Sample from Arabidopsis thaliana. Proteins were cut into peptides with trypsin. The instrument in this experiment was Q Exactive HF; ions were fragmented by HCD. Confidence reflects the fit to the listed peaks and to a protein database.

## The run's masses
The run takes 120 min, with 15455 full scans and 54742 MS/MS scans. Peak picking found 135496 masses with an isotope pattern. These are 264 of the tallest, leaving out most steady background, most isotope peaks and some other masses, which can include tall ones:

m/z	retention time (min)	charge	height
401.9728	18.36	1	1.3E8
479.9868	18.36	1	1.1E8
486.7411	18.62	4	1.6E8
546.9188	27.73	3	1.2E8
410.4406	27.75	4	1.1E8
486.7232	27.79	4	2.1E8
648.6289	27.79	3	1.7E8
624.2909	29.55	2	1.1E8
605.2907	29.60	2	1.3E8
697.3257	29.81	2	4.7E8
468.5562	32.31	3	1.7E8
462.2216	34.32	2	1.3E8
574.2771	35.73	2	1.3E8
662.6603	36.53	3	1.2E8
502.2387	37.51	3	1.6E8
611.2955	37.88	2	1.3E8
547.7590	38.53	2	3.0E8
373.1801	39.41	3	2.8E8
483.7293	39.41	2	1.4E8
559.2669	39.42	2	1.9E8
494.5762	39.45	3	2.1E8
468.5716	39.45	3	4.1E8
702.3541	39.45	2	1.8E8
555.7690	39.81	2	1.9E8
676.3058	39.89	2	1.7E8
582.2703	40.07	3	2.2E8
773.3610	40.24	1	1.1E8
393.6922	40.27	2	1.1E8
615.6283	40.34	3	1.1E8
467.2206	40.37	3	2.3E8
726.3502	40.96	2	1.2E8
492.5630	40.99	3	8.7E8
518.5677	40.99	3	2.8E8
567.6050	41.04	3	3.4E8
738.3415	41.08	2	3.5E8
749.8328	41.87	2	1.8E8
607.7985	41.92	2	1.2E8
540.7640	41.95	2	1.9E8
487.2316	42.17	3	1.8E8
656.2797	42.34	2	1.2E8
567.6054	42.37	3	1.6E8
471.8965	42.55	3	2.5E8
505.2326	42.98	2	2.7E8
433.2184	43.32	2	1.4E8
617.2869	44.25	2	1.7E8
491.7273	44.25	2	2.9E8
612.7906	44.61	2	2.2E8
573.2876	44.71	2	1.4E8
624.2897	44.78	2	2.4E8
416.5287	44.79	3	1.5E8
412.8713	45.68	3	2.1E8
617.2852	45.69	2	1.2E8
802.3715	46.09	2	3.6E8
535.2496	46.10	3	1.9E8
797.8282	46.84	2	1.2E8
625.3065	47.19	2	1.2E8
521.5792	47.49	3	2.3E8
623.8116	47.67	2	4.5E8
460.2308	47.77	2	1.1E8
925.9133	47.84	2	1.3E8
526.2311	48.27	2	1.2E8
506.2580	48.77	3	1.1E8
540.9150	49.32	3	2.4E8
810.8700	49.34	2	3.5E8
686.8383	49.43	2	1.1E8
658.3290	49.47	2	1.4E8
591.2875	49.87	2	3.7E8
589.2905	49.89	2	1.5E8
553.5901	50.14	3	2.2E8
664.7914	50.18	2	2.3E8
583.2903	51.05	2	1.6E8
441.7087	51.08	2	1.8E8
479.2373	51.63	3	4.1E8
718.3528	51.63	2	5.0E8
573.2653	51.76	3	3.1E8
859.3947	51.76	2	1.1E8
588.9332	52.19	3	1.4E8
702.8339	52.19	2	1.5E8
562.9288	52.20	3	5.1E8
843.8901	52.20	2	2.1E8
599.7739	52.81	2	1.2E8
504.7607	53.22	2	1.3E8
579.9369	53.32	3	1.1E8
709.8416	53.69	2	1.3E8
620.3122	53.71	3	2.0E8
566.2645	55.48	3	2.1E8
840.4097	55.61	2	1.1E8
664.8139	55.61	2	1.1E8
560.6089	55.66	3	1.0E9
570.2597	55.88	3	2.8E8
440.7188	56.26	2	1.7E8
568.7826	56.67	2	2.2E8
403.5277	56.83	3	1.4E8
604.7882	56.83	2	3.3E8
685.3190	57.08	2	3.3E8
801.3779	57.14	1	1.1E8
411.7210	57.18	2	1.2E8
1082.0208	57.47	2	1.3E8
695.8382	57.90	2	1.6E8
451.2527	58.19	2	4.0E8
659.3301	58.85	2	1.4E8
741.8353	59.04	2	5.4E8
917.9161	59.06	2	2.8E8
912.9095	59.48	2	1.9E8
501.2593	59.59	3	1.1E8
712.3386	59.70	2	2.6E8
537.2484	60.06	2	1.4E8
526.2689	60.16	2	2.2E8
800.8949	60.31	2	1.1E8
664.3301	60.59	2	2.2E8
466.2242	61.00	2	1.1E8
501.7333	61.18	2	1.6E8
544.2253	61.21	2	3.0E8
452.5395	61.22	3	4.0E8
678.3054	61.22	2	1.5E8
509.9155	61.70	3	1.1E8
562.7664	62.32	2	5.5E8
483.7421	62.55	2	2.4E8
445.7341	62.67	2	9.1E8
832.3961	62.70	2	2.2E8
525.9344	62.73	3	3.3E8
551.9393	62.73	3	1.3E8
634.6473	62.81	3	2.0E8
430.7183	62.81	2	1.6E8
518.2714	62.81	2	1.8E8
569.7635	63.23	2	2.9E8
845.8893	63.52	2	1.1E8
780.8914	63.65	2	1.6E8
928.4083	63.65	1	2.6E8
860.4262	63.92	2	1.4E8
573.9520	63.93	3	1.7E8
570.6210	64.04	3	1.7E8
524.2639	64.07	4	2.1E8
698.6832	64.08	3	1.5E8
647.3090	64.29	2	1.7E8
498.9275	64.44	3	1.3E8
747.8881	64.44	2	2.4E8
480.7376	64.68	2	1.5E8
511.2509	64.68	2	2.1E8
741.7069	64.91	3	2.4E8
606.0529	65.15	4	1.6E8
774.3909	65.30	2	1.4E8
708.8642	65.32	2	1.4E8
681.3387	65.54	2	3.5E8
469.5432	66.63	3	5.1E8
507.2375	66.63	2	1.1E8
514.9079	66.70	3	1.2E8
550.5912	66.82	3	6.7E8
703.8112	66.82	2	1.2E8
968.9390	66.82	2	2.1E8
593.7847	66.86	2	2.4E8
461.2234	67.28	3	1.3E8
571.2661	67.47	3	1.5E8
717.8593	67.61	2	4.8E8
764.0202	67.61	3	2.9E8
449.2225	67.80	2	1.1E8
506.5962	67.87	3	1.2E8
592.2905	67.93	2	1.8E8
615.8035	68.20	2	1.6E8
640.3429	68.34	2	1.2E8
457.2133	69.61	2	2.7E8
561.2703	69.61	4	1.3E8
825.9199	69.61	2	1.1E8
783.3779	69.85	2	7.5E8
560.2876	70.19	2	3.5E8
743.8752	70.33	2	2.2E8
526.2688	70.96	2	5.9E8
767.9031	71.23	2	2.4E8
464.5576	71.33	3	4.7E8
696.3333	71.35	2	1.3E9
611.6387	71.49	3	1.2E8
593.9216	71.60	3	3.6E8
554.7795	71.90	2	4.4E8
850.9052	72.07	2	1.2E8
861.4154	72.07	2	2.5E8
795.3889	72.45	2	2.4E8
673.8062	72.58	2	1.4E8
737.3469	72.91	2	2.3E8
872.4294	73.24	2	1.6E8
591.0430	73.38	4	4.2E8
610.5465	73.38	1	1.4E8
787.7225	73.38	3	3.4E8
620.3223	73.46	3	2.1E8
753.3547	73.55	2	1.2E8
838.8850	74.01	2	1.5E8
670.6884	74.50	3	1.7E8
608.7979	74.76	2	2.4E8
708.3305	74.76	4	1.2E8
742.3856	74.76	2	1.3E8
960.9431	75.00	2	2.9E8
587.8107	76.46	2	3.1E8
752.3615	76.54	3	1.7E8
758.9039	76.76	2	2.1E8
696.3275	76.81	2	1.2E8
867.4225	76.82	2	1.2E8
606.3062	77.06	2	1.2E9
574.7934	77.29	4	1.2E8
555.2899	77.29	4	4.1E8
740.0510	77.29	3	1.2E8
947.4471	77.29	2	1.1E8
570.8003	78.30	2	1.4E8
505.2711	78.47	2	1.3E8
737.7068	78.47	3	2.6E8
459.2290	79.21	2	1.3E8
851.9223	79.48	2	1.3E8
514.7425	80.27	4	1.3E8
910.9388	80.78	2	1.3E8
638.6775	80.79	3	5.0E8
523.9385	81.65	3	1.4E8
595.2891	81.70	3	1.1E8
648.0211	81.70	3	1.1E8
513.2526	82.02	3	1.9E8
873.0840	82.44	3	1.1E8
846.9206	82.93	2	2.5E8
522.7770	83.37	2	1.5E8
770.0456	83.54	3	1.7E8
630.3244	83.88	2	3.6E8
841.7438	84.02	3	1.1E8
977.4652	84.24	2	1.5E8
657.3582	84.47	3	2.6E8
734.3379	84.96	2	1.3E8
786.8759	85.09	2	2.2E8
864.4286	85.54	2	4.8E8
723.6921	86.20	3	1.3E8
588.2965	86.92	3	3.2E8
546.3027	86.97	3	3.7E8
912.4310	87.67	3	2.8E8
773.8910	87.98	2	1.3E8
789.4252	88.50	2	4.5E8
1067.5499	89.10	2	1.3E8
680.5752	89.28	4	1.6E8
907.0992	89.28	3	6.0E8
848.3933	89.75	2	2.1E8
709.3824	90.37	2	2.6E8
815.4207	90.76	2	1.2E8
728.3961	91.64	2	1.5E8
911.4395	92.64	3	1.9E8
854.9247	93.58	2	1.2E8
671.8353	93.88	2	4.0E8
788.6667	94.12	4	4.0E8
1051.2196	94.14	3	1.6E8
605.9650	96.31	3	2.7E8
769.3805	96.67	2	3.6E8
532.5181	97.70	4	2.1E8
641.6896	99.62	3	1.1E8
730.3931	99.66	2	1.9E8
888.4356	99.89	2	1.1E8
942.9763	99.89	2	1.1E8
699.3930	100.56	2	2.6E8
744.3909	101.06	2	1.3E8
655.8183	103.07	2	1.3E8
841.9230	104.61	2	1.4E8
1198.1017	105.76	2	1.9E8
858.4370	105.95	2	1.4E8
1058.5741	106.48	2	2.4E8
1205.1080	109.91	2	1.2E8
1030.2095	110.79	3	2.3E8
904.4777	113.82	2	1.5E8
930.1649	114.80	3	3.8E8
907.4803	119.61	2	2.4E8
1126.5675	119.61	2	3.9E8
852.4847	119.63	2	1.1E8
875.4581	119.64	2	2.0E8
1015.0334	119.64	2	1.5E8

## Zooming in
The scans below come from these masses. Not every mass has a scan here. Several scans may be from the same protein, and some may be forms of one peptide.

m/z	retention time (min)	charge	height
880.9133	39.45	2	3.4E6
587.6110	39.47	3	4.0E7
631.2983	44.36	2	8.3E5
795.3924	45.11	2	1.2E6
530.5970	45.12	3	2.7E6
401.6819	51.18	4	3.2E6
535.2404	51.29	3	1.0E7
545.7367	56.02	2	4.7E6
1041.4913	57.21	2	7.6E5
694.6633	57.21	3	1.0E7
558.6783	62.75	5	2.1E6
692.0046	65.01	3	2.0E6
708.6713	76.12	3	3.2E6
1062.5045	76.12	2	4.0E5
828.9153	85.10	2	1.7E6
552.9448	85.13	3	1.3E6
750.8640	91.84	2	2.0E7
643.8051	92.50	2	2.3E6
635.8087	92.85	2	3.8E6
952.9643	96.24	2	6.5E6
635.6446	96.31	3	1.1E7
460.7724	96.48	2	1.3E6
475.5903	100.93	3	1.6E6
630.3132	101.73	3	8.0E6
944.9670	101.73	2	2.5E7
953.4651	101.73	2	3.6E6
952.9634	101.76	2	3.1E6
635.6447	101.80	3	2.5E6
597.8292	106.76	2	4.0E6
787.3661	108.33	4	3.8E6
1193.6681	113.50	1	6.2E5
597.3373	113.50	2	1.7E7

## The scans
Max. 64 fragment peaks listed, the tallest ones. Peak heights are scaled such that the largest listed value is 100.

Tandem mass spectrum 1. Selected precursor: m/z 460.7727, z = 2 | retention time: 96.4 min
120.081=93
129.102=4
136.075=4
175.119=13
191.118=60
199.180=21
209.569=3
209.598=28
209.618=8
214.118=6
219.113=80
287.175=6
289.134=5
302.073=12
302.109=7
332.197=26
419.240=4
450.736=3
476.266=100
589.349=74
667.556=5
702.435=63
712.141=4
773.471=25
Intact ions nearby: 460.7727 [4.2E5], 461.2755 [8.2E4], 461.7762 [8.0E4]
Proposed peptides:
1) FALIGLMR	secure
Annotated peaks: y1+ = 175.119, y3+ = 419.240, y4+ = 476.266, y5+ = 589.349, y6+ = 702.435, y7+ = 773.471, b2+ = 219.113, b3+ = 332.197, y2-NH3+ = 289.134, a2+ = 191.118, imm F = 120.081

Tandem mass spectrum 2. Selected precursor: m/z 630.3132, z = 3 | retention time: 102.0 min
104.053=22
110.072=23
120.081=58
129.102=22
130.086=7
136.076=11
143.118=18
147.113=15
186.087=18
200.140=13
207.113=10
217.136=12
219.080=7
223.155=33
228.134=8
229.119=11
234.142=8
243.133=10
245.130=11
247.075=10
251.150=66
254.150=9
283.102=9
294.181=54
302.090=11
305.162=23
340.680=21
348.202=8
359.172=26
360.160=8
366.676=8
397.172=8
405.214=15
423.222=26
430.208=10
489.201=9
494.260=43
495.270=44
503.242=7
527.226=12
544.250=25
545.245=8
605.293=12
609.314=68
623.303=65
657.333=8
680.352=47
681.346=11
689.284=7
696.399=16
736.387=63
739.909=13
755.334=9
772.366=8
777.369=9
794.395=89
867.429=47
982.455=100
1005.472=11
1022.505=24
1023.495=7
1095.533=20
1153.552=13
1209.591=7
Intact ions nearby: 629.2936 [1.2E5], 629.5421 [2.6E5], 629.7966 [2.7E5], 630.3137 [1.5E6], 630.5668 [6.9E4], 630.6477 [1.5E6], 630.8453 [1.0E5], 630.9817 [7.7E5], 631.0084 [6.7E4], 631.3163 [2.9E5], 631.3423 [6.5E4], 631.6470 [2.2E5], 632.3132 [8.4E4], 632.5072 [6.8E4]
Proposed peptides:
1) HLPFNANIDMLEAEFK	secure
Annotated peaks: y1+ = 147.113, y2+ = 294.181, y3+ = 423.222, y4+ = 494.260, y5+ = 623.303, y6+ = 736.387, y7+ = 867.429, y8+ = 982.455, y9+ = 1095.533, y10+ = 1209.591, y10++ = 605.293, b2+ = 251.150, b3+ = 348.202, b4+ = 495.270, b5+ = 609.314, b5++ = 305.162, b6+ = 680.352, b6++ = 340.680, b7+ = 794.395, b9+ = 1022.505, b10+ = 1153.552, y1-H2O+ = 129.102, y1-NH3+ = 130.086, y3-H2O+ = 405.214, b7-NH3+ = 777.369, b9-NH3+ = 1005.472, b9-NH3++ = 503.242, a2+ = 223.155, internal-NA = 186.087, internal-NI-CO = 200.140, internal-DM-CO = 219.080, internal-NI = 228.134, internal-ID = 229.119, internal-LE = 243.133, internal-PF = 245.130, internal-DM = 247.075, internal-PFN = 359.172, internal-IDM = 360.160, internal-PFNA = 430.208, internal-DMLE = 489.201, internal-PFNAN = 544.250, internal-PFNANI = 657.333, imm M = 104.053, imm H = 110.072, imm F = 120.081

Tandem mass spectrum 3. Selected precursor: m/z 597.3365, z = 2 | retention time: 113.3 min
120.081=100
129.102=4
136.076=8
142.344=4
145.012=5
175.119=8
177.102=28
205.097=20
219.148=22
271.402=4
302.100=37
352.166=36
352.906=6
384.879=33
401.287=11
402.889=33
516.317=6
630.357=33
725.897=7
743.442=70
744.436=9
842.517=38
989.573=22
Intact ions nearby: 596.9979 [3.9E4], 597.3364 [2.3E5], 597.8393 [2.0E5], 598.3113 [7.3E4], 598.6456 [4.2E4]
Proposed peptides:
1) GFFVLNDILR	secure
Annotated peaks: y1+ = 175.119, y3+ = 401.287, y4+ = 516.317, y5+ = 630.357, y6+ = 743.442, y7+ = 842.517, y8+ = 989.573, b2+ = 205.097, b3+ = 352.166, a2+ = 177.102, imm F = 120.081

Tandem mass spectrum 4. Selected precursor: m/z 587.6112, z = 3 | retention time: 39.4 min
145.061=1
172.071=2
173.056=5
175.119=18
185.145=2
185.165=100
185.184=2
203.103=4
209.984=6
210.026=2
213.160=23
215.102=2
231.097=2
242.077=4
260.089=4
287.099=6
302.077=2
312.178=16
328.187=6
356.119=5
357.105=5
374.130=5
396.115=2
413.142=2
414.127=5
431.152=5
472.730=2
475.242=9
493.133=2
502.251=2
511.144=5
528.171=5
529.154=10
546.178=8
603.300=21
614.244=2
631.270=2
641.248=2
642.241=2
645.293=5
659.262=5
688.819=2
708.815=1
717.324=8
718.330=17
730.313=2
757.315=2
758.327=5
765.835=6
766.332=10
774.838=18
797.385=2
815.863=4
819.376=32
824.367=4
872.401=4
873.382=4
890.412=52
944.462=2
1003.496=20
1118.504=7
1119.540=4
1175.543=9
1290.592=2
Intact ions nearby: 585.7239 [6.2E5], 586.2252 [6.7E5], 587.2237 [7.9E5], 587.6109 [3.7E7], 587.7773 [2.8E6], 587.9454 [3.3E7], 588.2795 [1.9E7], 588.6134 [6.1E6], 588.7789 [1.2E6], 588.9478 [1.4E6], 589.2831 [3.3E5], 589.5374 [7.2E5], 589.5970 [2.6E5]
Proposed peptides:
1) IVDGSNGDIATDQYHR	secure
Annotated peaks: y1+ = 175.119, y2+ = 312.178, y3+ = 475.242, y4+ = 603.300, y5+ = 718.330, y6+ = 819.376, y7+ = 890.412, y8+ = 1003.496, y8++ = 502.251, y10+ = 1175.543, y11++ = 645.293, y12++ = 688.819, y13++ = 717.324, y14++ = 774.838, y15++ = 824.367, b2+ = 213.160, b3+ = 328.187, b8+ = 758.327, y7-H2O+ = 872.401, y7-NH3+ = 873.382, y13-NH3++ = 708.815, y14-H2O++ = 765.835, y15-NH3++ = 815.863, a2+ = 185.165, internal-GS = 145.061, internal-NG = 172.071, internal-DG = 173.056, internal-VD = 215.102, internal-DGS-H2O = 242.077, internal-DGS = 260.089, internal-NGD = 287.099, internal-DGSN = 374.130, y14-H2O++ iso1 = 766.332

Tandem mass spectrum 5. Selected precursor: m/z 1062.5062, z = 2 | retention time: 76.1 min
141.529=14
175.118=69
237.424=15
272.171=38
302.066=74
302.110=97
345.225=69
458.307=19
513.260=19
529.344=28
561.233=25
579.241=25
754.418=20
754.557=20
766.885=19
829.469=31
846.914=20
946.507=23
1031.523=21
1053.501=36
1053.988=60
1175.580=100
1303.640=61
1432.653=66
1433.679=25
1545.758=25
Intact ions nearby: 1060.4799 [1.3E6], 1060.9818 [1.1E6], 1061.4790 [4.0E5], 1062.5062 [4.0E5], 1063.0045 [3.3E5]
Proposed peptides:
1) ESTNFLEQGSSDHYAIGLR	secure
Annotated peaks: y1+ = 175.118, y3+ = 345.225, y4+ = 458.307, y5+ = 529.344, y7+ = 829.469, y9+ = 1031.523, y11+ = 1175.580, y12+ = 1303.640, y14+ = 1545.758, y15++ = 846.914, b5+ = 579.241, b5-H2O+ = 561.233, prec-H2O++ = 1053.501, prec-NH3++ = 1053.988

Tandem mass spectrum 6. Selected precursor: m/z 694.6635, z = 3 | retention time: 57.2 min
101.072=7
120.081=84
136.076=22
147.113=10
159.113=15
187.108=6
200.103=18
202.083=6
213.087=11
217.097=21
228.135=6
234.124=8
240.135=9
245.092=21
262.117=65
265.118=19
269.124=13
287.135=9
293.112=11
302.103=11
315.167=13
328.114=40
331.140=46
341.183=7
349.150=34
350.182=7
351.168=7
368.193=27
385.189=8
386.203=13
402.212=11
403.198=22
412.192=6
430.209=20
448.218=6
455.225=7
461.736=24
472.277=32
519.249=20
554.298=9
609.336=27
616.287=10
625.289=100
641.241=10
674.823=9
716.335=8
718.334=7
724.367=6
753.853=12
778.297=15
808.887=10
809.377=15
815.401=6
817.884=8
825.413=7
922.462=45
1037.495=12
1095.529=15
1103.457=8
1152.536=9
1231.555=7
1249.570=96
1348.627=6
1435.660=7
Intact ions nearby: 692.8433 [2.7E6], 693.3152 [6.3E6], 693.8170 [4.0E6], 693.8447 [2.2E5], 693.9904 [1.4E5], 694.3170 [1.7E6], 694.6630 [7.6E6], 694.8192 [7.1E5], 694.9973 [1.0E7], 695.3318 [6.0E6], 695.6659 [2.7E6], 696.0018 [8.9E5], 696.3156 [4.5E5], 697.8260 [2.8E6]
Proposed peptides:
1) FNSVQASVPDDPTDHPLDK	secure
Annotated peaks: y1+ = 147.113, y4+ = 472.277, y5+ = 609.336, y6+ = 724.367, y7+ = 825.413, y8+ = 922.462, y8++ = 461.736, y9+ = 1037.495, y9++ = 519.249, y11+ = 1249.570, y11++ = 625.289, y12+ = 1348.627, y12++ = 674.823, y13+ = 1435.660, y13++ = 718.334, y14++ = 753.853, y15++ = 817.884, b2+ = 262.117, b3+ = 349.150, b4+ = 448.218, y11-H2O+ = 1231.555, y11-H2O++ = 616.287, y15-H2O++ = 808.887, y15-NH3++ = 809.377, b2-NH3+ = 245.092, b3-H2O+ = 331.140, b4-H2O+ = 430.209, b7-H2O+ = 716.335, b8-H2O+ = 815.401, a2+ = 234.124, internal-SV-CO = 159.113, internal-SV = 187.108, internal-QA = 200.103, internal-NS = 202.083, internal-PD = 213.087, internal-VQ = 228.135, internal-QAS-H2O = 269.124, internal-QAS = 287.135, internal-SVQ = 315.167, internal-PDD = 328.114, internal-SVQA = 386.203, internal-PDDPTD = 641.241, imm Q = 101.072, imm F = 120.081

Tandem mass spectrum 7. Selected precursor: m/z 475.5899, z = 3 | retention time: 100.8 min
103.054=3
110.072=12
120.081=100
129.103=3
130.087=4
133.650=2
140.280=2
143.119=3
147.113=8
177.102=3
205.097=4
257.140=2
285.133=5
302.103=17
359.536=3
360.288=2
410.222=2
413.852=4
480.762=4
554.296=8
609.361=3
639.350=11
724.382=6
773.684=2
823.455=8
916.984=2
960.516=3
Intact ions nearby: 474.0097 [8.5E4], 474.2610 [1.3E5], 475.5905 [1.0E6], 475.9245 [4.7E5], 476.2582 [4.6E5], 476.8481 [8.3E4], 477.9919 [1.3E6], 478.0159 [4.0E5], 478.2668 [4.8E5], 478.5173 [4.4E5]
Proposed peptides:
1) FGLFHVDFTTLK	secure
Annotated peaks: y1+ = 147.113, y5+ = 609.361, y6+ = 724.382, y7+ = 823.455, y8+ = 960.516, y8++ = 480.762, y9++ = 554.296, y11++ = 639.350, b2+ = 205.097, y1-H2O+ = 129.103, y1-NH3+ = 130.087, a2+ = 177.102, internal-FH-CO = 257.140, internal-FH = 285.133, imm H = 110.072, imm F = 120.081

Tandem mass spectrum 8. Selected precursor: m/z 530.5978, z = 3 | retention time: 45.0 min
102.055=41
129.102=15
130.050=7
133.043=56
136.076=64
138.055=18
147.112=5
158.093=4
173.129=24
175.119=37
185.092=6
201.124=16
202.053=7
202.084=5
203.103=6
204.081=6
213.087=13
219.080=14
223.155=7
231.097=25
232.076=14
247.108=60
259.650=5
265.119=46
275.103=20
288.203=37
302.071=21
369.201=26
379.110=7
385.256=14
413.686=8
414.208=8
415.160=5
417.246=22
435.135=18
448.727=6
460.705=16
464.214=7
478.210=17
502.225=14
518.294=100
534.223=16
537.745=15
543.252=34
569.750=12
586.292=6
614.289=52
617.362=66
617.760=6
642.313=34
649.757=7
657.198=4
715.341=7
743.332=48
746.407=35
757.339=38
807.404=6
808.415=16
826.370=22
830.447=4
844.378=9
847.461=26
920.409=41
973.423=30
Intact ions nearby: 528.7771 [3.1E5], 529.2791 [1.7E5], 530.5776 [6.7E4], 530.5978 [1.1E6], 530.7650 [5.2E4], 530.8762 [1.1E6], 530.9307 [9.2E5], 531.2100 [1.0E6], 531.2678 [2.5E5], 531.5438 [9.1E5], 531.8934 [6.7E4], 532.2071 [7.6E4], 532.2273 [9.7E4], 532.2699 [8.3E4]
Proposed peptides:
1) RQEEAETEVTELR	secure
Annotated peaks: y1+ = 175.119, y2+ = 288.203, y3+ = 417.246, y4+ = 518.294, y4++ = 259.650, y5+ = 617.362, y6+ = 746.407, y7+ = 847.461, b3+ = 414.208, b4+ = 543.252, b5+ = 614.289, b6+ = 743.332, b7+ = 844.378, b8+ = 973.423, y1-NH3+ = 158.093, b7-H2O+ = 826.370, b7-H2O++ = 413.686, b8-H2O++ = 478.210, a5+ = 586.292, a6+ = 715.341, internal-VT-CO = 173.129, internal-VT = 201.124, internal-ET-CO = 203.103, internal-ET-H2O = 213.087, internal-ET = 231.097, imm E = 102.055
Likely interfering peptide: EYC[+57.0215]AM[+15.9949]YDIC[+57.0215]GHR [z=3] - y3+ = 369.201, y5+ = 642.313, y6+ = 757.339, y7+ = 920.409

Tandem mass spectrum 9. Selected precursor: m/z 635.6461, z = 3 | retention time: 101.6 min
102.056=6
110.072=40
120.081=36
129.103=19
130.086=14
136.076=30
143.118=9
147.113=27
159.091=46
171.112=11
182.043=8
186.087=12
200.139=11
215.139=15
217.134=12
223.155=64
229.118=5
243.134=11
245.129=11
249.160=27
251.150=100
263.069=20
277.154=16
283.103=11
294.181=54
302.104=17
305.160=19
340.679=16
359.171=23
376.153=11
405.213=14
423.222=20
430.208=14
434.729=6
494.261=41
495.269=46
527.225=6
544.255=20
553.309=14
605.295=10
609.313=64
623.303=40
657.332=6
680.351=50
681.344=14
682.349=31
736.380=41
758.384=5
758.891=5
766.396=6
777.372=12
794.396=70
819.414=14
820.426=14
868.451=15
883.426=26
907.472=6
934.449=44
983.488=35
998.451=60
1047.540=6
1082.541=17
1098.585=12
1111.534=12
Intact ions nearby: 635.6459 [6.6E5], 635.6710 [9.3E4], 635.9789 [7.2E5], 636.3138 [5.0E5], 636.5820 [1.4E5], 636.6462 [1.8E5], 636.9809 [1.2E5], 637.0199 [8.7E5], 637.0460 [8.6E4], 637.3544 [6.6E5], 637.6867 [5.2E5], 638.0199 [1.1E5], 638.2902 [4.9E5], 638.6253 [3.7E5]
Relative to scan 2, the neutral mass is about 16.00 Da heavier. The peaks in common include scan 2's b6++, b7+, y1+, y2+, y3+, y4+, y5+ and y6+. Moved by the same mass: that scan's y7+ to 883.426, y8+ to 998.451, y9+ to 1111.534.
Proposed peptides:
1) HLPFNANIDM[+15.9949]LEAEFK	secure
Annotated peaks: y1+ = 147.113, y2+ = 294.181, y3+ = 423.222, y4+ = 494.261, y5+ = 623.303, y6+ = 736.380, y7+ = 883.426, y8+ = 998.451, y9+ = 1111.534, b2+ = 251.150, b4+ = 495.269, b5+ = 609.313, b5++ = 305.160, b6+ = 680.351, b6++ = 340.679, b7+ = 794.396, b8+ = 907.472, y1-H2O+ = 129.103, y1-NH3+ = 130.086, y2-NH3+ = 277.154, y3-H2O+ = 405.213, y5-H2O+ = 605.295, y8-CH4SO+ = 934.449, y9-CH4SO+ = 1047.540, b7-NH3+ = 777.372, a2+ = 223.155, a7+ = 766.396, internal-NA = 186.087, internal-LE-CO = 215.139, internal-PF-CO = 217.134, internal-ID = 229.118, internal-LE = 243.134, internal-PF = 245.129, internal-DM[+15.9949] = 263.069, internal-PFN = 359.171, internal-IDM[+15.9949] = 376.153, internal-PFNA = 430.208, internal-PFNAN = 544.255, internal-PFNANI = 657.332, imm E = 102.056, imm H = 110.072, imm F = 120.081

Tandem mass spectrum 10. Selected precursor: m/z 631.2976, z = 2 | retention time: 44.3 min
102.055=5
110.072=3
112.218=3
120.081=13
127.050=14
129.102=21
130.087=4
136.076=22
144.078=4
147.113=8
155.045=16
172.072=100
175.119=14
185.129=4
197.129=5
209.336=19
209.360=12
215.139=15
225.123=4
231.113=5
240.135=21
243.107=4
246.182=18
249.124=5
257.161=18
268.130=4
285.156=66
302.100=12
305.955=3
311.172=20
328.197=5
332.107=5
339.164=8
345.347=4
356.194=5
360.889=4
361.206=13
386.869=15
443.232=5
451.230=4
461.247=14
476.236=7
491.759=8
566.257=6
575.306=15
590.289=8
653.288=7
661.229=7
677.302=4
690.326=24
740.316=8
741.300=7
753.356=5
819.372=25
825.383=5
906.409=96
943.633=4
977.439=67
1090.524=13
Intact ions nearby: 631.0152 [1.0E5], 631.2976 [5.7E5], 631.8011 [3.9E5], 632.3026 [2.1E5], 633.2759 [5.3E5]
Proposed peptides:
1) GNLASEN[+0.9840]VDDVK	secure
Annotated peaks: y1+ = 147.113, y2+ = 246.182, y3+ = 361.206, y4+ = 476.236, y5+ = 575.306, y6+ = 690.326, y7+ = 819.372, y8+ = 906.409, y9+ = 977.439, y10+ = 1090.524, b2+ = 172.072, b3+ = 285.156, b4+ = 356.194, b5+ = 443.232, y1-H2O+ = 129.102, y1-NH3+ = 130.087, b2-NH3+ = 155.045, b3-NH3+ = 268.130, b4-NH3+ = 339.164, a2+ = 144.078, a3+ = 257.161, a4+ = 328.197, internal-LA = 185.129, internal-SEN[+0.9840] = 332.107, imm E = 102.055

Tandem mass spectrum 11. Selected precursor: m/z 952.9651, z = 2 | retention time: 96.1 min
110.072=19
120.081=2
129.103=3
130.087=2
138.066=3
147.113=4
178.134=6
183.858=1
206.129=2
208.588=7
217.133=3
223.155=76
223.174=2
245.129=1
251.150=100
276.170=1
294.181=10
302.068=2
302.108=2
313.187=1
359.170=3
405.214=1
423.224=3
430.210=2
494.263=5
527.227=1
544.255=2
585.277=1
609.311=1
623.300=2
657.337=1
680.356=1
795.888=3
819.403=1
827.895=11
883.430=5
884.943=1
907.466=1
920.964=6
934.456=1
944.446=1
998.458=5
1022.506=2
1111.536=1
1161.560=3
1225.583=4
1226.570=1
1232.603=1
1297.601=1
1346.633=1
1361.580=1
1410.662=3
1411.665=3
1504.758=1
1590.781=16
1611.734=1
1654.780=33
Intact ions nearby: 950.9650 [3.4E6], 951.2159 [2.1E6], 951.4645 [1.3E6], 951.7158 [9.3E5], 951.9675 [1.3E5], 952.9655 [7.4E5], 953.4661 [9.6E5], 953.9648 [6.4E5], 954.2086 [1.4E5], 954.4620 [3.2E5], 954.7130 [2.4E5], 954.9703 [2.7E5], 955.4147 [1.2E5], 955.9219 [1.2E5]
The same neutral mass as scan 9, at another charge, but 6 min earlier. Shared peaks include scan 9's y1+, y2+, y3+, y4+, y5+, y7+, y8+ and y9+.
Proposed peptides:
1) HLPFNANIDM[+15.9949]LEAEFK	secure
Annotated peaks: y1+ = 147.113, y2+ = 294.181, y3+ = 423.224, y4+ = 494.263, y5+ = 623.300, y7+ = 883.430, y8+ = 998.458, y9+ = 1111.536, y10+ = 1225.583, y12+ = 1410.662, y14+ = 1654.780, y14++ = 827.895, b2+ = 251.150, b5+ = 609.311, b6+ = 680.356, b8+ = 907.466, b9+ = 1022.506, b10++ = 585.277, b12+ = 1411.665, b14+ = 1611.734, y1-H2O+ = 129.103, y1-NH3+ = 130.087, y2-H2O+ = 276.170, y3-H2O+ = 405.214, y8-CH4SO+ = 934.456, y14-CH4SO+ = 1590.781, a2+ = 223.155, prec-CH4SO++ = 920.964, prec-NH3++ = 944.446, internal-PF-CO = 217.133, internal-PF = 245.129, internal-PFN = 359.170, internal-PFNA = 430.210, internal-PFNAN = 544.255, internal-PFNANI = 657.337, imm H = 110.072, imm F = 120.081

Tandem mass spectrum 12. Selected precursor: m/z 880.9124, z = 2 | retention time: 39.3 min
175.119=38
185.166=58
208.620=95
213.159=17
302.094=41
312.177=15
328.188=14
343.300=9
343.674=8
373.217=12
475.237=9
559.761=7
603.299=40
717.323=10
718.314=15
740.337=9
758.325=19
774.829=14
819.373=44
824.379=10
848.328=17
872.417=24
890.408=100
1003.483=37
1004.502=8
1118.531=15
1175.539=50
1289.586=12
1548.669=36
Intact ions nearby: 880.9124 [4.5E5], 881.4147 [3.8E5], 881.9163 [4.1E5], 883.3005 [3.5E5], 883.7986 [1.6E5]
Same neutral mass as scan 4, in a different charge state and at about the same time. Shared peaks include that scan's y5+, y6+, y7+, y8+, y10+, y13++, y14++ and y15++.
Proposed peptides:
1) IVDGSNGDIATDQYHR	secure
Annotated peaks: y1+ = 175.119, y2+ = 312.177, y3+ = 475.237, y4+ = 603.299, y5+ = 718.314, y6+ = 819.373, y7+ = 890.408, y8+ = 1003.483, y9+ = 1118.531, y9++ = 559.761, y10+ = 1175.539, y11+ = 1289.586, y13++ = 717.323, y14+ = 1548.669, y14++ = 774.829, y15++ = 824.379, b2+ = 213.159, b3+ = 328.188, b8+ = 758.325, a2+ = 185.166, prec-NH3++ = 872.417

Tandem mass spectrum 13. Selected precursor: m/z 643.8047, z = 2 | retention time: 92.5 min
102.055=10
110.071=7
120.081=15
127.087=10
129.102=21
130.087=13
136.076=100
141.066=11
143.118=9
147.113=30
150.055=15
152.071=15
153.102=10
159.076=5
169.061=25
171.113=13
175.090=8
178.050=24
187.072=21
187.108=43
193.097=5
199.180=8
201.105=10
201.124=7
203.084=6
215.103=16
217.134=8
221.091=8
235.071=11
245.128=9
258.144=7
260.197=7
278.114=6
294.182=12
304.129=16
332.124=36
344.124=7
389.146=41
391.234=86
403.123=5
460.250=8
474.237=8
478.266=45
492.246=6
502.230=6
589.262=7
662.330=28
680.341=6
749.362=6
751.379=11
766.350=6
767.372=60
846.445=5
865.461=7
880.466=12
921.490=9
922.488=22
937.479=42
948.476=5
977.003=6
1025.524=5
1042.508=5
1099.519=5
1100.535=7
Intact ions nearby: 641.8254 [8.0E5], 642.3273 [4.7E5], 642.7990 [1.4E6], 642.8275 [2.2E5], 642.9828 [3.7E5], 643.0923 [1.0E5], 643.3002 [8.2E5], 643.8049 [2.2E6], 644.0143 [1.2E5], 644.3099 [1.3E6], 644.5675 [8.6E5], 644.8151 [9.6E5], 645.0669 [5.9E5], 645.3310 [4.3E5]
Proposed peptides:
1) EGYGLSW[+15.9949]SPFK	probable
Annotated peaks: y1+ = 147.113, y2+ = 294.182, y3+ = 391.234, y4+ = 478.266, y5+ = 680.341, y6+ = 767.372, y8+ = 937.479, y9+ = 1100.535, b2+ = 187.072, y1-H2O+ = 129.102, y1-NH3+ = 130.087, y5-H2O+ = 662.330, y6-H2O+ = 749.362, b2-H2O+ = 169.061, b3-H2O+ = 332.124, b4-H2O+ = 389.146, b5-H2O+ = 502.230, b6-H2O+ = 589.262, a1+ = 102.055, a2+ = 159.076, internal-GL-CO = 143.118, internal-GL = 171.113, internal-GY-CO = 193.097, internal-LS = 201.124, internal-PF-CO = 217.134, internal-GY = 221.091, internal-PF = 245.128, internal-GLS = 258.144, internal-GYG = 278.114, imm F = 120.081, imm Y = 136.076

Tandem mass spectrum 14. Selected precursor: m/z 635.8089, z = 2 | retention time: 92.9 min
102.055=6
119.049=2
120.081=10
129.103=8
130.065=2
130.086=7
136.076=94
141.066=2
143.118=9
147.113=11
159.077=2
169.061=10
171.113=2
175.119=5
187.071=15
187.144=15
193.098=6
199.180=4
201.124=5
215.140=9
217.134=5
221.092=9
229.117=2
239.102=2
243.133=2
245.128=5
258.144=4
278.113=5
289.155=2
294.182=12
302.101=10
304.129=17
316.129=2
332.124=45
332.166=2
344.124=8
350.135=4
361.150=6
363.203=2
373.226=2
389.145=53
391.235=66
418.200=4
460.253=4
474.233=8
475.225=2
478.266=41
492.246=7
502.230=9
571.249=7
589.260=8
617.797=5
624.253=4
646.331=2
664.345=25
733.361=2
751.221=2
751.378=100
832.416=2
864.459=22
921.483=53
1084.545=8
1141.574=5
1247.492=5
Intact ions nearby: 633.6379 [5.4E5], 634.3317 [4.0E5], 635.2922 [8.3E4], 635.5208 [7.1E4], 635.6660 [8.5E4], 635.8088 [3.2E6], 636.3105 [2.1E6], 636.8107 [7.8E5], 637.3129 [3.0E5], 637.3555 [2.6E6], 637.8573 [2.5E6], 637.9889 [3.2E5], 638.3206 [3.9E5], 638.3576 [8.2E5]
Relative to scan 13, this peptide measures about 15.99 Da lighter. The peaks in common include that scan's b2+, y1+, y2+, y3+ and y4+. Moved by the same mass: that scan's y5+ to 664.345, y6+ to 751.378, y8+ to 921.483, y9+ to 1084.545.
Proposed peptides:
1) EGYGLSWSPFK	secure
Annotated peaks: y1+ = 147.113, y2+ = 294.182, y3+ = 391.235, y4+ = 478.266, y5+ = 664.345, y6+ = 751.378, y7+ = 864.459, y8+ = 921.483, y9+ = 1084.545, y10+ = 1141.574, b2+ = 187.071, b3+ = 350.135, y1-H2O+ = 129.103, y1-NH3+ = 130.086, y3-H2O+ = 373.226, y4-H2O+ = 460.253, y5-H2O+ = 646.331, y6-H2O+ = 733.361, b2-H2O+ = 169.061, b3-H2O+ = 332.124, b4-H2O+ = 389.145, b5-H2O+ = 502.230, b6-H2O+ = 589.260, a1+ = 102.055, a2+ = 159.077, internal-GL-CO = 143.118, internal-GL = 171.113, internal-GY-CO = 193.098, internal-LS = 201.124, internal-PF-CO = 217.134, internal-GY = 221.092, internal-PF = 245.128, internal-GLS = 258.144, internal-GYG = 278.113, internal-SWS = 361.150, internal-LSWS = 474.233, imm F = 120.081, imm Y = 136.076

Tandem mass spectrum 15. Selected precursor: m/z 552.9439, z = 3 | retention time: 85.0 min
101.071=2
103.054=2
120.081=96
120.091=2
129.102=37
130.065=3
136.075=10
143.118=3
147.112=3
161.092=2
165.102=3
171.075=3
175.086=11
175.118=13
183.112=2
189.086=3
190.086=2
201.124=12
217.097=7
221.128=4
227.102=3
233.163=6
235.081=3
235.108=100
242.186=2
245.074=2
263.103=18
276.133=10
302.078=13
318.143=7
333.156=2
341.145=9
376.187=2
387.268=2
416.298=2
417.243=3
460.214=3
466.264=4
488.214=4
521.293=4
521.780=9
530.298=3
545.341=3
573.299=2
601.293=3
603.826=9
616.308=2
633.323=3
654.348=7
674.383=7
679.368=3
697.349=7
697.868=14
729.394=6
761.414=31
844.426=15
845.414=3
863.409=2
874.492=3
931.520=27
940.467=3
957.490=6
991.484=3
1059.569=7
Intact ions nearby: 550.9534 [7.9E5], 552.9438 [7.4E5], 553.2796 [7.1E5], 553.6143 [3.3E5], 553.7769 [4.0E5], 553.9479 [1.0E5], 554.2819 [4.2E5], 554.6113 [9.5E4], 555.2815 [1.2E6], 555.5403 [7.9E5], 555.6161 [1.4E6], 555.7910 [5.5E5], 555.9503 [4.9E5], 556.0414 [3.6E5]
Proposed peptides:
1) DFSTFQGISEELKR	secure
Annotated peaks: y1+ = 175.118, y3+ = 416.298, y4+ = 545.341, y5+ = 674.383, y6+ = 761.414, y7+ = 874.492, y8+ = 931.520, y8++ = 466.264, y9+ = 1059.569, y9++ = 530.298, y10++ = 603.826, y11++ = 654.348, y12++ = 697.868, b2+ = 263.103, y9-H2O++ = 521.293, y9-NH3++ = 521.780, a2+ = 235.108, internal-ST-CO = 161.092, internal-ST-H2O = 171.075, internal-IS-H2O = 183.112, internal-ST = 189.086, internal-IS = 201.124, internal-LK = 242.186, internal-FQ = 276.133, internal-FQG = 333.156, imm Q = 101.071, imm F = 120.081

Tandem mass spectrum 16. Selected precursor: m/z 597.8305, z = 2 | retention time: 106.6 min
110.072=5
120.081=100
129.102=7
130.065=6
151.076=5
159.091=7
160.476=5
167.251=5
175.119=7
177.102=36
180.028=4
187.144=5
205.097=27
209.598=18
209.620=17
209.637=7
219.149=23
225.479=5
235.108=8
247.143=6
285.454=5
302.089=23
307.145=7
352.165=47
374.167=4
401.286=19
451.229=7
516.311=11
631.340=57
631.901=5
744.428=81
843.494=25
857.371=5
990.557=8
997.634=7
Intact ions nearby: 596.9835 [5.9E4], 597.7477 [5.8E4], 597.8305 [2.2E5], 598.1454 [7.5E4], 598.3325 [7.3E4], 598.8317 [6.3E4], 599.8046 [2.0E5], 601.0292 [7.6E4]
Relative to scan 3, the neutral mass is about 0.99 Da heavier. The peaks in common include that scan's b2+, b3+, y1+, y3+ and y4+. Shifted by that mass: that scan's y5+ to 631.340, y6+ to 744.428, y7+ to 843.494, y8+ to 990.557.
Proposed peptides:
1) GFFVLN[+0.9840]DILR	secure
Annotated peaks: y1+ = 175.119, y3+ = 401.286, y4+ = 516.311, y5+ = 631.340, y6+ = 744.428, y7+ = 843.494, y8+ = 990.557, b2+ = 205.097, b3+ = 352.165, b4+ = 451.229, a2+ = 177.102, internal-FV-CO = 219.149, internal-FV = 247.143, imm F = 120.081

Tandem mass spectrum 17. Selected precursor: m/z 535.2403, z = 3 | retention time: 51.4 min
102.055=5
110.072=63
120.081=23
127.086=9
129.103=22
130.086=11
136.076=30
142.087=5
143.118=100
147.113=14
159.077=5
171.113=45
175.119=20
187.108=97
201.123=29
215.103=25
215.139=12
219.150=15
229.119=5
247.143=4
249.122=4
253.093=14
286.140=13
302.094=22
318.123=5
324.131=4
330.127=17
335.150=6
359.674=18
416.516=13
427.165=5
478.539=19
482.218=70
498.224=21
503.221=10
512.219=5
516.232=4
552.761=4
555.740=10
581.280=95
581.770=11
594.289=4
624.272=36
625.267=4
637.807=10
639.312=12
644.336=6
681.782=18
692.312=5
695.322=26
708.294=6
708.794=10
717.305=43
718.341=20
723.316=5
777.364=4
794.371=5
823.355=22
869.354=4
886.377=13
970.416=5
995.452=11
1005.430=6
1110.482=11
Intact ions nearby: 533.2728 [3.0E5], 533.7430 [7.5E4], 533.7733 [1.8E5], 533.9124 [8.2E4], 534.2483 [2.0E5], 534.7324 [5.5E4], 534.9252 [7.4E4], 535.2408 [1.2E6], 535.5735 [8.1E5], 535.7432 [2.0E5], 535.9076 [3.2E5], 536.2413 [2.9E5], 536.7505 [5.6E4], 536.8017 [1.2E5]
Proposed peptides:
1) GLADHDNYHVFC[+57.0215]R	secure
Annotated peaks: y1+ = 175.119, y2+ = 335.150, y3+ = 482.218, y4+ = 581.280, y5+ = 718.341, y5++ = 359.674, y7+ = 995.452, y7++ = 498.224, y8+ = 1110.482, y8++ = 555.740, y9++ = 624.272, y10++ = 681.782, y11++ = 717.305, y11+++ = 478.539, y12+++ = 516.232, b2+ = 171.113, b7+ = 723.316, b8+ = 886.377, b9++ = 512.219, y2-NH3+ = 318.123, y11-H2O++ = 708.294, y11-NH3++ = 708.794, b8-NH3+ = 869.354, b9-H2O+ = 1005.430, b9-H2O++ = 503.221, a2+ = 143.118, internal-VF-CO = 219.150, internal-VF = 247.143, internal-DH = 253.093, internal-ADH = 324.131, imm H = 110.072, imm F = 120.081, imm Y = 136.076

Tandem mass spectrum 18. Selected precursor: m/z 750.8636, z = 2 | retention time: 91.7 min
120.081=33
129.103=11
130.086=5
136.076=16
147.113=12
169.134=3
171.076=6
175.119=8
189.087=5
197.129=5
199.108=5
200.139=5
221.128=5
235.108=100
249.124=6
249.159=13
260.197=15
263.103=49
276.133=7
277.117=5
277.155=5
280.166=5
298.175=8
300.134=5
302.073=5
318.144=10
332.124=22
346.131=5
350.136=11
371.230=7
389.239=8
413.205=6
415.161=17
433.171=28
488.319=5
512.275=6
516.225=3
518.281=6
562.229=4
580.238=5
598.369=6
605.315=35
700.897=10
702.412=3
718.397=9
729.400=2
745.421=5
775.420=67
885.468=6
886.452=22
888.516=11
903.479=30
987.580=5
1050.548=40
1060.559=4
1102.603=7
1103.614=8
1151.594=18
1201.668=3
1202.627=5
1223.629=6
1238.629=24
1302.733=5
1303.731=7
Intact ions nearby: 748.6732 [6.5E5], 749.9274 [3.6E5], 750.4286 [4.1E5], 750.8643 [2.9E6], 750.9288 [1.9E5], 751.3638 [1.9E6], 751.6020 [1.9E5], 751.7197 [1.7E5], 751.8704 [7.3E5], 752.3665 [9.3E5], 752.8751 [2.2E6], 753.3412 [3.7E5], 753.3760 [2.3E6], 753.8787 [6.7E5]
Against scan 15, the neutral mass is about 156.10 Da lighter. Recurring here: scan 15's b2+. Shifted by that mass: scan 15's y3+ to 260.197 (y2+ here), y4+ to 389.239 (y3+ here), y5+ to 518.281 (y4+ here), y6+ to 605.315 (y5+ here), y7+ to 718.397 (y6+ here).
Proposed peptides:
1) DFSTFQGISEELK	secure
Annotated peaks: y1+ = 147.113, y2+ = 260.197, y3+ = 389.239, y4+ = 518.281, y5+ = 605.315, y6+ = 718.397, y7+ = 775.420, y8+ = 903.479, y9+ = 1050.548, y10+ = 1151.594, y11+ = 1238.629, b2+ = 263.103, b3+ = 350.136, y1-H2O+ = 129.103, y1-NH3+ = 130.086, y3-H2O+ = 371.230, y8-H2O+ = 885.468, y8-NH3+ = 886.452, b3-H2O+ = 332.124, b4-H2O+ = 433.171, b5-H2O+ = 580.238, a2+ = 235.108, internal-ST-H2O = 171.076, internal-ST = 189.087, internal-TF-CO = 221.128, internal-TF = 249.124, internal-FQ = 276.133, imm F = 120.081

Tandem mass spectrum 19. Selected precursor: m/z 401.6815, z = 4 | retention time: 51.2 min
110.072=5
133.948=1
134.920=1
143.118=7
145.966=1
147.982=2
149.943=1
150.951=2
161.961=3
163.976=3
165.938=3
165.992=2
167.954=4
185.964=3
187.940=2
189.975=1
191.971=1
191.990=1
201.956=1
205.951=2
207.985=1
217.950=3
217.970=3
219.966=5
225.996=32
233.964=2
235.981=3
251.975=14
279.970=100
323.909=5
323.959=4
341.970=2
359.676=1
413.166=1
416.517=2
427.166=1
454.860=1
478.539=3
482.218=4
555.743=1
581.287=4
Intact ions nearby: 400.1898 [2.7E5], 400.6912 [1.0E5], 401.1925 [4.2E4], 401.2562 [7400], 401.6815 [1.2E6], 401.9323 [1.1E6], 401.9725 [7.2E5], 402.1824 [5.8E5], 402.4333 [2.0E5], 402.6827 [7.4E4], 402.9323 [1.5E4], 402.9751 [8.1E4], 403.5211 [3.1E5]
Same neutral mass as scan 17, in a different charge state and at about the same time. Shared peaks include that scan's y3+, y4+, y5++, y8++ and y11+++.
Proposed peptides:
1) GLADHDNYHVFC[+57.0215]R	probable
Annotated peaks: y3+ = 482.218, y4+ = 581.287, y5++ = 359.676, y8++ = 555.743, y9+++ = 416.517, y10+++ = 454.860, y11+++ = 478.539, a2+ = 143.118, imm H = 110.072

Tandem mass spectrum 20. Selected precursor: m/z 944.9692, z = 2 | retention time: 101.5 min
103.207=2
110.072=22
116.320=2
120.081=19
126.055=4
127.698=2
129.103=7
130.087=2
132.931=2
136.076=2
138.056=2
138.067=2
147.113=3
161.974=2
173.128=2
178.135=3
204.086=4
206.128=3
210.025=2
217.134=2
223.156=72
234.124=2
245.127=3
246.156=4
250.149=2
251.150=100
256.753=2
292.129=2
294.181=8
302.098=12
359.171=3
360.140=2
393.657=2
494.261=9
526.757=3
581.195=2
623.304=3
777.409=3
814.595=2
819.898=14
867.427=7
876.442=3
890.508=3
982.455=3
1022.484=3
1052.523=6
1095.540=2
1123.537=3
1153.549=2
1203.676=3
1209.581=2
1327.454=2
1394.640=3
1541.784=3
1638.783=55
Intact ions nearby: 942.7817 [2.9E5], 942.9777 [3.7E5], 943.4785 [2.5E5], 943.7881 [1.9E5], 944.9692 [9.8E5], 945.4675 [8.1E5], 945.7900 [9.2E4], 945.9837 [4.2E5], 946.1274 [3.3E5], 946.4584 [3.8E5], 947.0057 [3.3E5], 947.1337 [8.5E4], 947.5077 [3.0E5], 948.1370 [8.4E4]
Same neutral mass as scan 2, at another charge and at about the same time. Recurring here: scan 2's y1+, y2+, y4+, y5+, y7+, y8+, y9+ and y10+.
Proposed peptides:
1) HLPFNANIDMLEAEFK	secure
Annotated peaks: y1+ = 147.113, y2+ = 294.181, y4+ = 494.261, y5+ = 623.304, y7+ = 867.427, y8+ = 982.455, y9+ = 1095.540, y10+ = 1209.581, y14+ = 1638.783, y14++ = 819.898, y15++ = 876.442, b2+ = 251.150, b10+ = 1153.549, y1-H2O+ = 129.103, y1-NH3+ = 130.087, a2+ = 223.156, internal-PF-CO = 217.134, internal-PF = 245.127, internal-PFN = 359.171, imm H = 110.072, imm F = 120.081

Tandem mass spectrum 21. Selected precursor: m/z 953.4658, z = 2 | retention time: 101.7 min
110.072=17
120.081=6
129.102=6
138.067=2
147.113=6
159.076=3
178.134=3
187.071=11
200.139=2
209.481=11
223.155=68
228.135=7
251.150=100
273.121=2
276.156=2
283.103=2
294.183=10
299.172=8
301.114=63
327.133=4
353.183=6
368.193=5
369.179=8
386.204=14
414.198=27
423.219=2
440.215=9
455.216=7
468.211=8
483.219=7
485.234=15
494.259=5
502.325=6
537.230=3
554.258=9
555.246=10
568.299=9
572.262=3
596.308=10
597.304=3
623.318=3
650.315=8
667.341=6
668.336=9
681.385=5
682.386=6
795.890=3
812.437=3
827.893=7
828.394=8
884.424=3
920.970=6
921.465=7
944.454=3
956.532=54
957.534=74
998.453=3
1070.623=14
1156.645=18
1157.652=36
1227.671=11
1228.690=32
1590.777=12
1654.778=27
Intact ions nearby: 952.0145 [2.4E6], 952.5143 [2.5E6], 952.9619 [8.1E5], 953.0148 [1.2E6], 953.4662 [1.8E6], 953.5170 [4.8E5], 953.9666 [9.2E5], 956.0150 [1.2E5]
Proposed peptides:
1) HLPFNANIDM[+15.9949]LEAEFK picked at isotope +1	favoured
Annotated peaks: y1+ = 147.113, y2+ = 294.183, y3+ = 423.219, y4+ = 494.259, y8+ = 998.453, y14+ = 1654.778, y14++ = 827.893, y15++ = 884.424, b2+ = 251.150, y1-H2O+ = 129.102, y14-CH4SO+ = 1590.777, y14-CH4SO++ = 795.890, a2+ = 223.155, prec-CH4SO++ = 920.970, prec-NH3++ = 944.454, internal-ANI = 299.172, internal-ANID = 414.198, imm H = 110.072, imm F = 120.081, y14++ iso1 = 828.394, prec-CH4SO++ iso1 = 921.465

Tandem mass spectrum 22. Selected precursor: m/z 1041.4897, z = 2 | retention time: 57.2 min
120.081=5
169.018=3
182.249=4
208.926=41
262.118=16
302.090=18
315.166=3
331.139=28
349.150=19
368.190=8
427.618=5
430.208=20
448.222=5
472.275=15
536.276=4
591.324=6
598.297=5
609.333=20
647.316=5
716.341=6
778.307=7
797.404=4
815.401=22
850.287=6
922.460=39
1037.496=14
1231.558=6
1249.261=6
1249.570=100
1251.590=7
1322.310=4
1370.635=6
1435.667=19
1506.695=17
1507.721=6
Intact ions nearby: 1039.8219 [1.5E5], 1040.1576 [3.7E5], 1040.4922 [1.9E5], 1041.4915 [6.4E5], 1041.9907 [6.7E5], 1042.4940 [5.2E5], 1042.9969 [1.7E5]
Same neutral mass as scan 6, at another charge and at about the same time. Recurring here: that scan's b3+, b4+, y4+, y5+, y8+, y9+, y11+ and y13+.
Proposed peptides:
1) FNSVQASVPDDPTDHPLDK	secure
Annotated peaks: y4+ = 472.275, y5+ = 609.333, y8+ = 922.460, y9+ = 1037.496, y11+ = 1249.570, y13+ = 1435.667, y14+ = 1506.695, b2+ = 262.118, b3+ = 349.150, b4+ = 448.222, b6+ = 647.316, y5-H2O+ = 591.324, y11-H2O+ = 1231.558, b3-H2O+ = 331.139, b4-H2O+ = 430.208, b7-H2O+ = 716.341, b8-H2O+ = 815.401, internal-SVQ = 315.166, imm F = 120.081

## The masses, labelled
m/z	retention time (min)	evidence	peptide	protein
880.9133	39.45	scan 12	IVDGSNGDIATDQYHR	BGLU46
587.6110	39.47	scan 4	IVDGSNGDIATDQYHR	BGLU46
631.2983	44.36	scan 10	GNLASEN[+0.9840]VDDVK	HSP90-7
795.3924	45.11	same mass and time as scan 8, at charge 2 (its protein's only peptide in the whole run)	RQEEAETEVTELR	SMXL7 (rests on one peptide)
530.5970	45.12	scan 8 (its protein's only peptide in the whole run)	RQEEAETEVTELR	SMXL7 (rests on one peptide)
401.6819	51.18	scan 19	GLADHDNYHVFC[+57.0215]R	ARM repeat superfamily protein (F4K2C1)
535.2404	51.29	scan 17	GLADHDNYHVFC[+57.0215]R	ARM repeat superfamily protein (F4K2C1)
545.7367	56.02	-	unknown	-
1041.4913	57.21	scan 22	FNSVQASVPDDPTDHPLDK	ARM repeat superfamily protein (F4K2C1)
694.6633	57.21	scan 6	FNSVQASVPDDPTDHPLDK	ARM repeat superfamily protein (F4K2C1)
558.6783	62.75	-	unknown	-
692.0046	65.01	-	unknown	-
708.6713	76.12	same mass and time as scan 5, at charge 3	ESTNFLEQGSSDHYAIGLR	ARM repeat superfamily protein (F4K2C1)
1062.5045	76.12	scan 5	ESTNFLEQGSSDHYAIGLR	ARM repeat superfamily protein (F4K2C1)
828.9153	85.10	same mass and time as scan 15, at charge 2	DFSTFQGISEELKR	RNA-binding protein-like (Q9FJK5)
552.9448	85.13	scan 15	DFSTFQGISEELKR	RNA-binding protein-like (Q9FJK5)
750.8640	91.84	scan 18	DFSTFQGISEELK	RNA-binding protein-like (Q9FJK5)
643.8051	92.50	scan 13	EGYGLSW[+15.9949]SPFK	MSI2
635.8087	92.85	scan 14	EGYGLSWSPFK	MSI2
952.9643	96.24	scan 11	HLPFNANIDM[+15.9949]LEAEFK	RNA-binding protein-like (Q9FJK5)
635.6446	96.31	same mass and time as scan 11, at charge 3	HLPFNANIDM[+15.9949]LEAEFK	RNA-binding protein-like (Q9FJK5)
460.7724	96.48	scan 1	FALIGLMR	ARM repeat superfamily protein (F4K2C1)
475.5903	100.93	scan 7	FGLFHVDFTTLK	BGLU46
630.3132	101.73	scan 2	HLPFNANIDMLEAEFK	RNA-binding protein-like (Q9FJK5)
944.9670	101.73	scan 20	HLPFNANIDMLEAEFK	RNA-binding protein-like (Q9FJK5)
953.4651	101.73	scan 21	HLPFNANIDM[+15.9949]LEAEFK picked at isotope +1 (uncertain)	RNA-binding protein-like (Q9FJK5), if the peptide is right
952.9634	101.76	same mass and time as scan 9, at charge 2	HLPFNANIDM[+15.9949]LEAEFK	RNA-binding protein-like (Q9FJK5)
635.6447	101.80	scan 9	HLPFNANIDM[+15.9949]LEAEFK	RNA-binding protein-like (Q9FJK5)
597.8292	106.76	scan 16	GFFVLN[+0.9840]DILR	RNA-binding protein-like (Q9FJK5)
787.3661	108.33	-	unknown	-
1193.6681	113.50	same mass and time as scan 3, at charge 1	GFFVLNDILR	RNA-binding protein-like (Q9FJK5)
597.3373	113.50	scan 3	GFFVLNDILR	RNA-binding protein-like (Q9FJK5)

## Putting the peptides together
- Scans 1, 5, 6, 17, 19 and 22: 4 peptides of ARM repeat superfamily protein (At5g06120, F4K2C1). These scans cover residues 135-153, 314-326, 412-430 and 710-717 of its 1066 residues.
- Scans 2, 3, 9, 11, 15, 16, 18 and 20: 4 peptides of RNA-binding protein-like (Q9FJK5). These scans cover residues 56-69, 123-132 and 328-343 of its 461 residues. Scan 21 may belong here too.
- Scans 4, 7 and 12: 2 peptides of Beta-glucosidase 46 (BGLU46, O80690). These scans cover residues 75-90 and 479-490 of its 516 residues.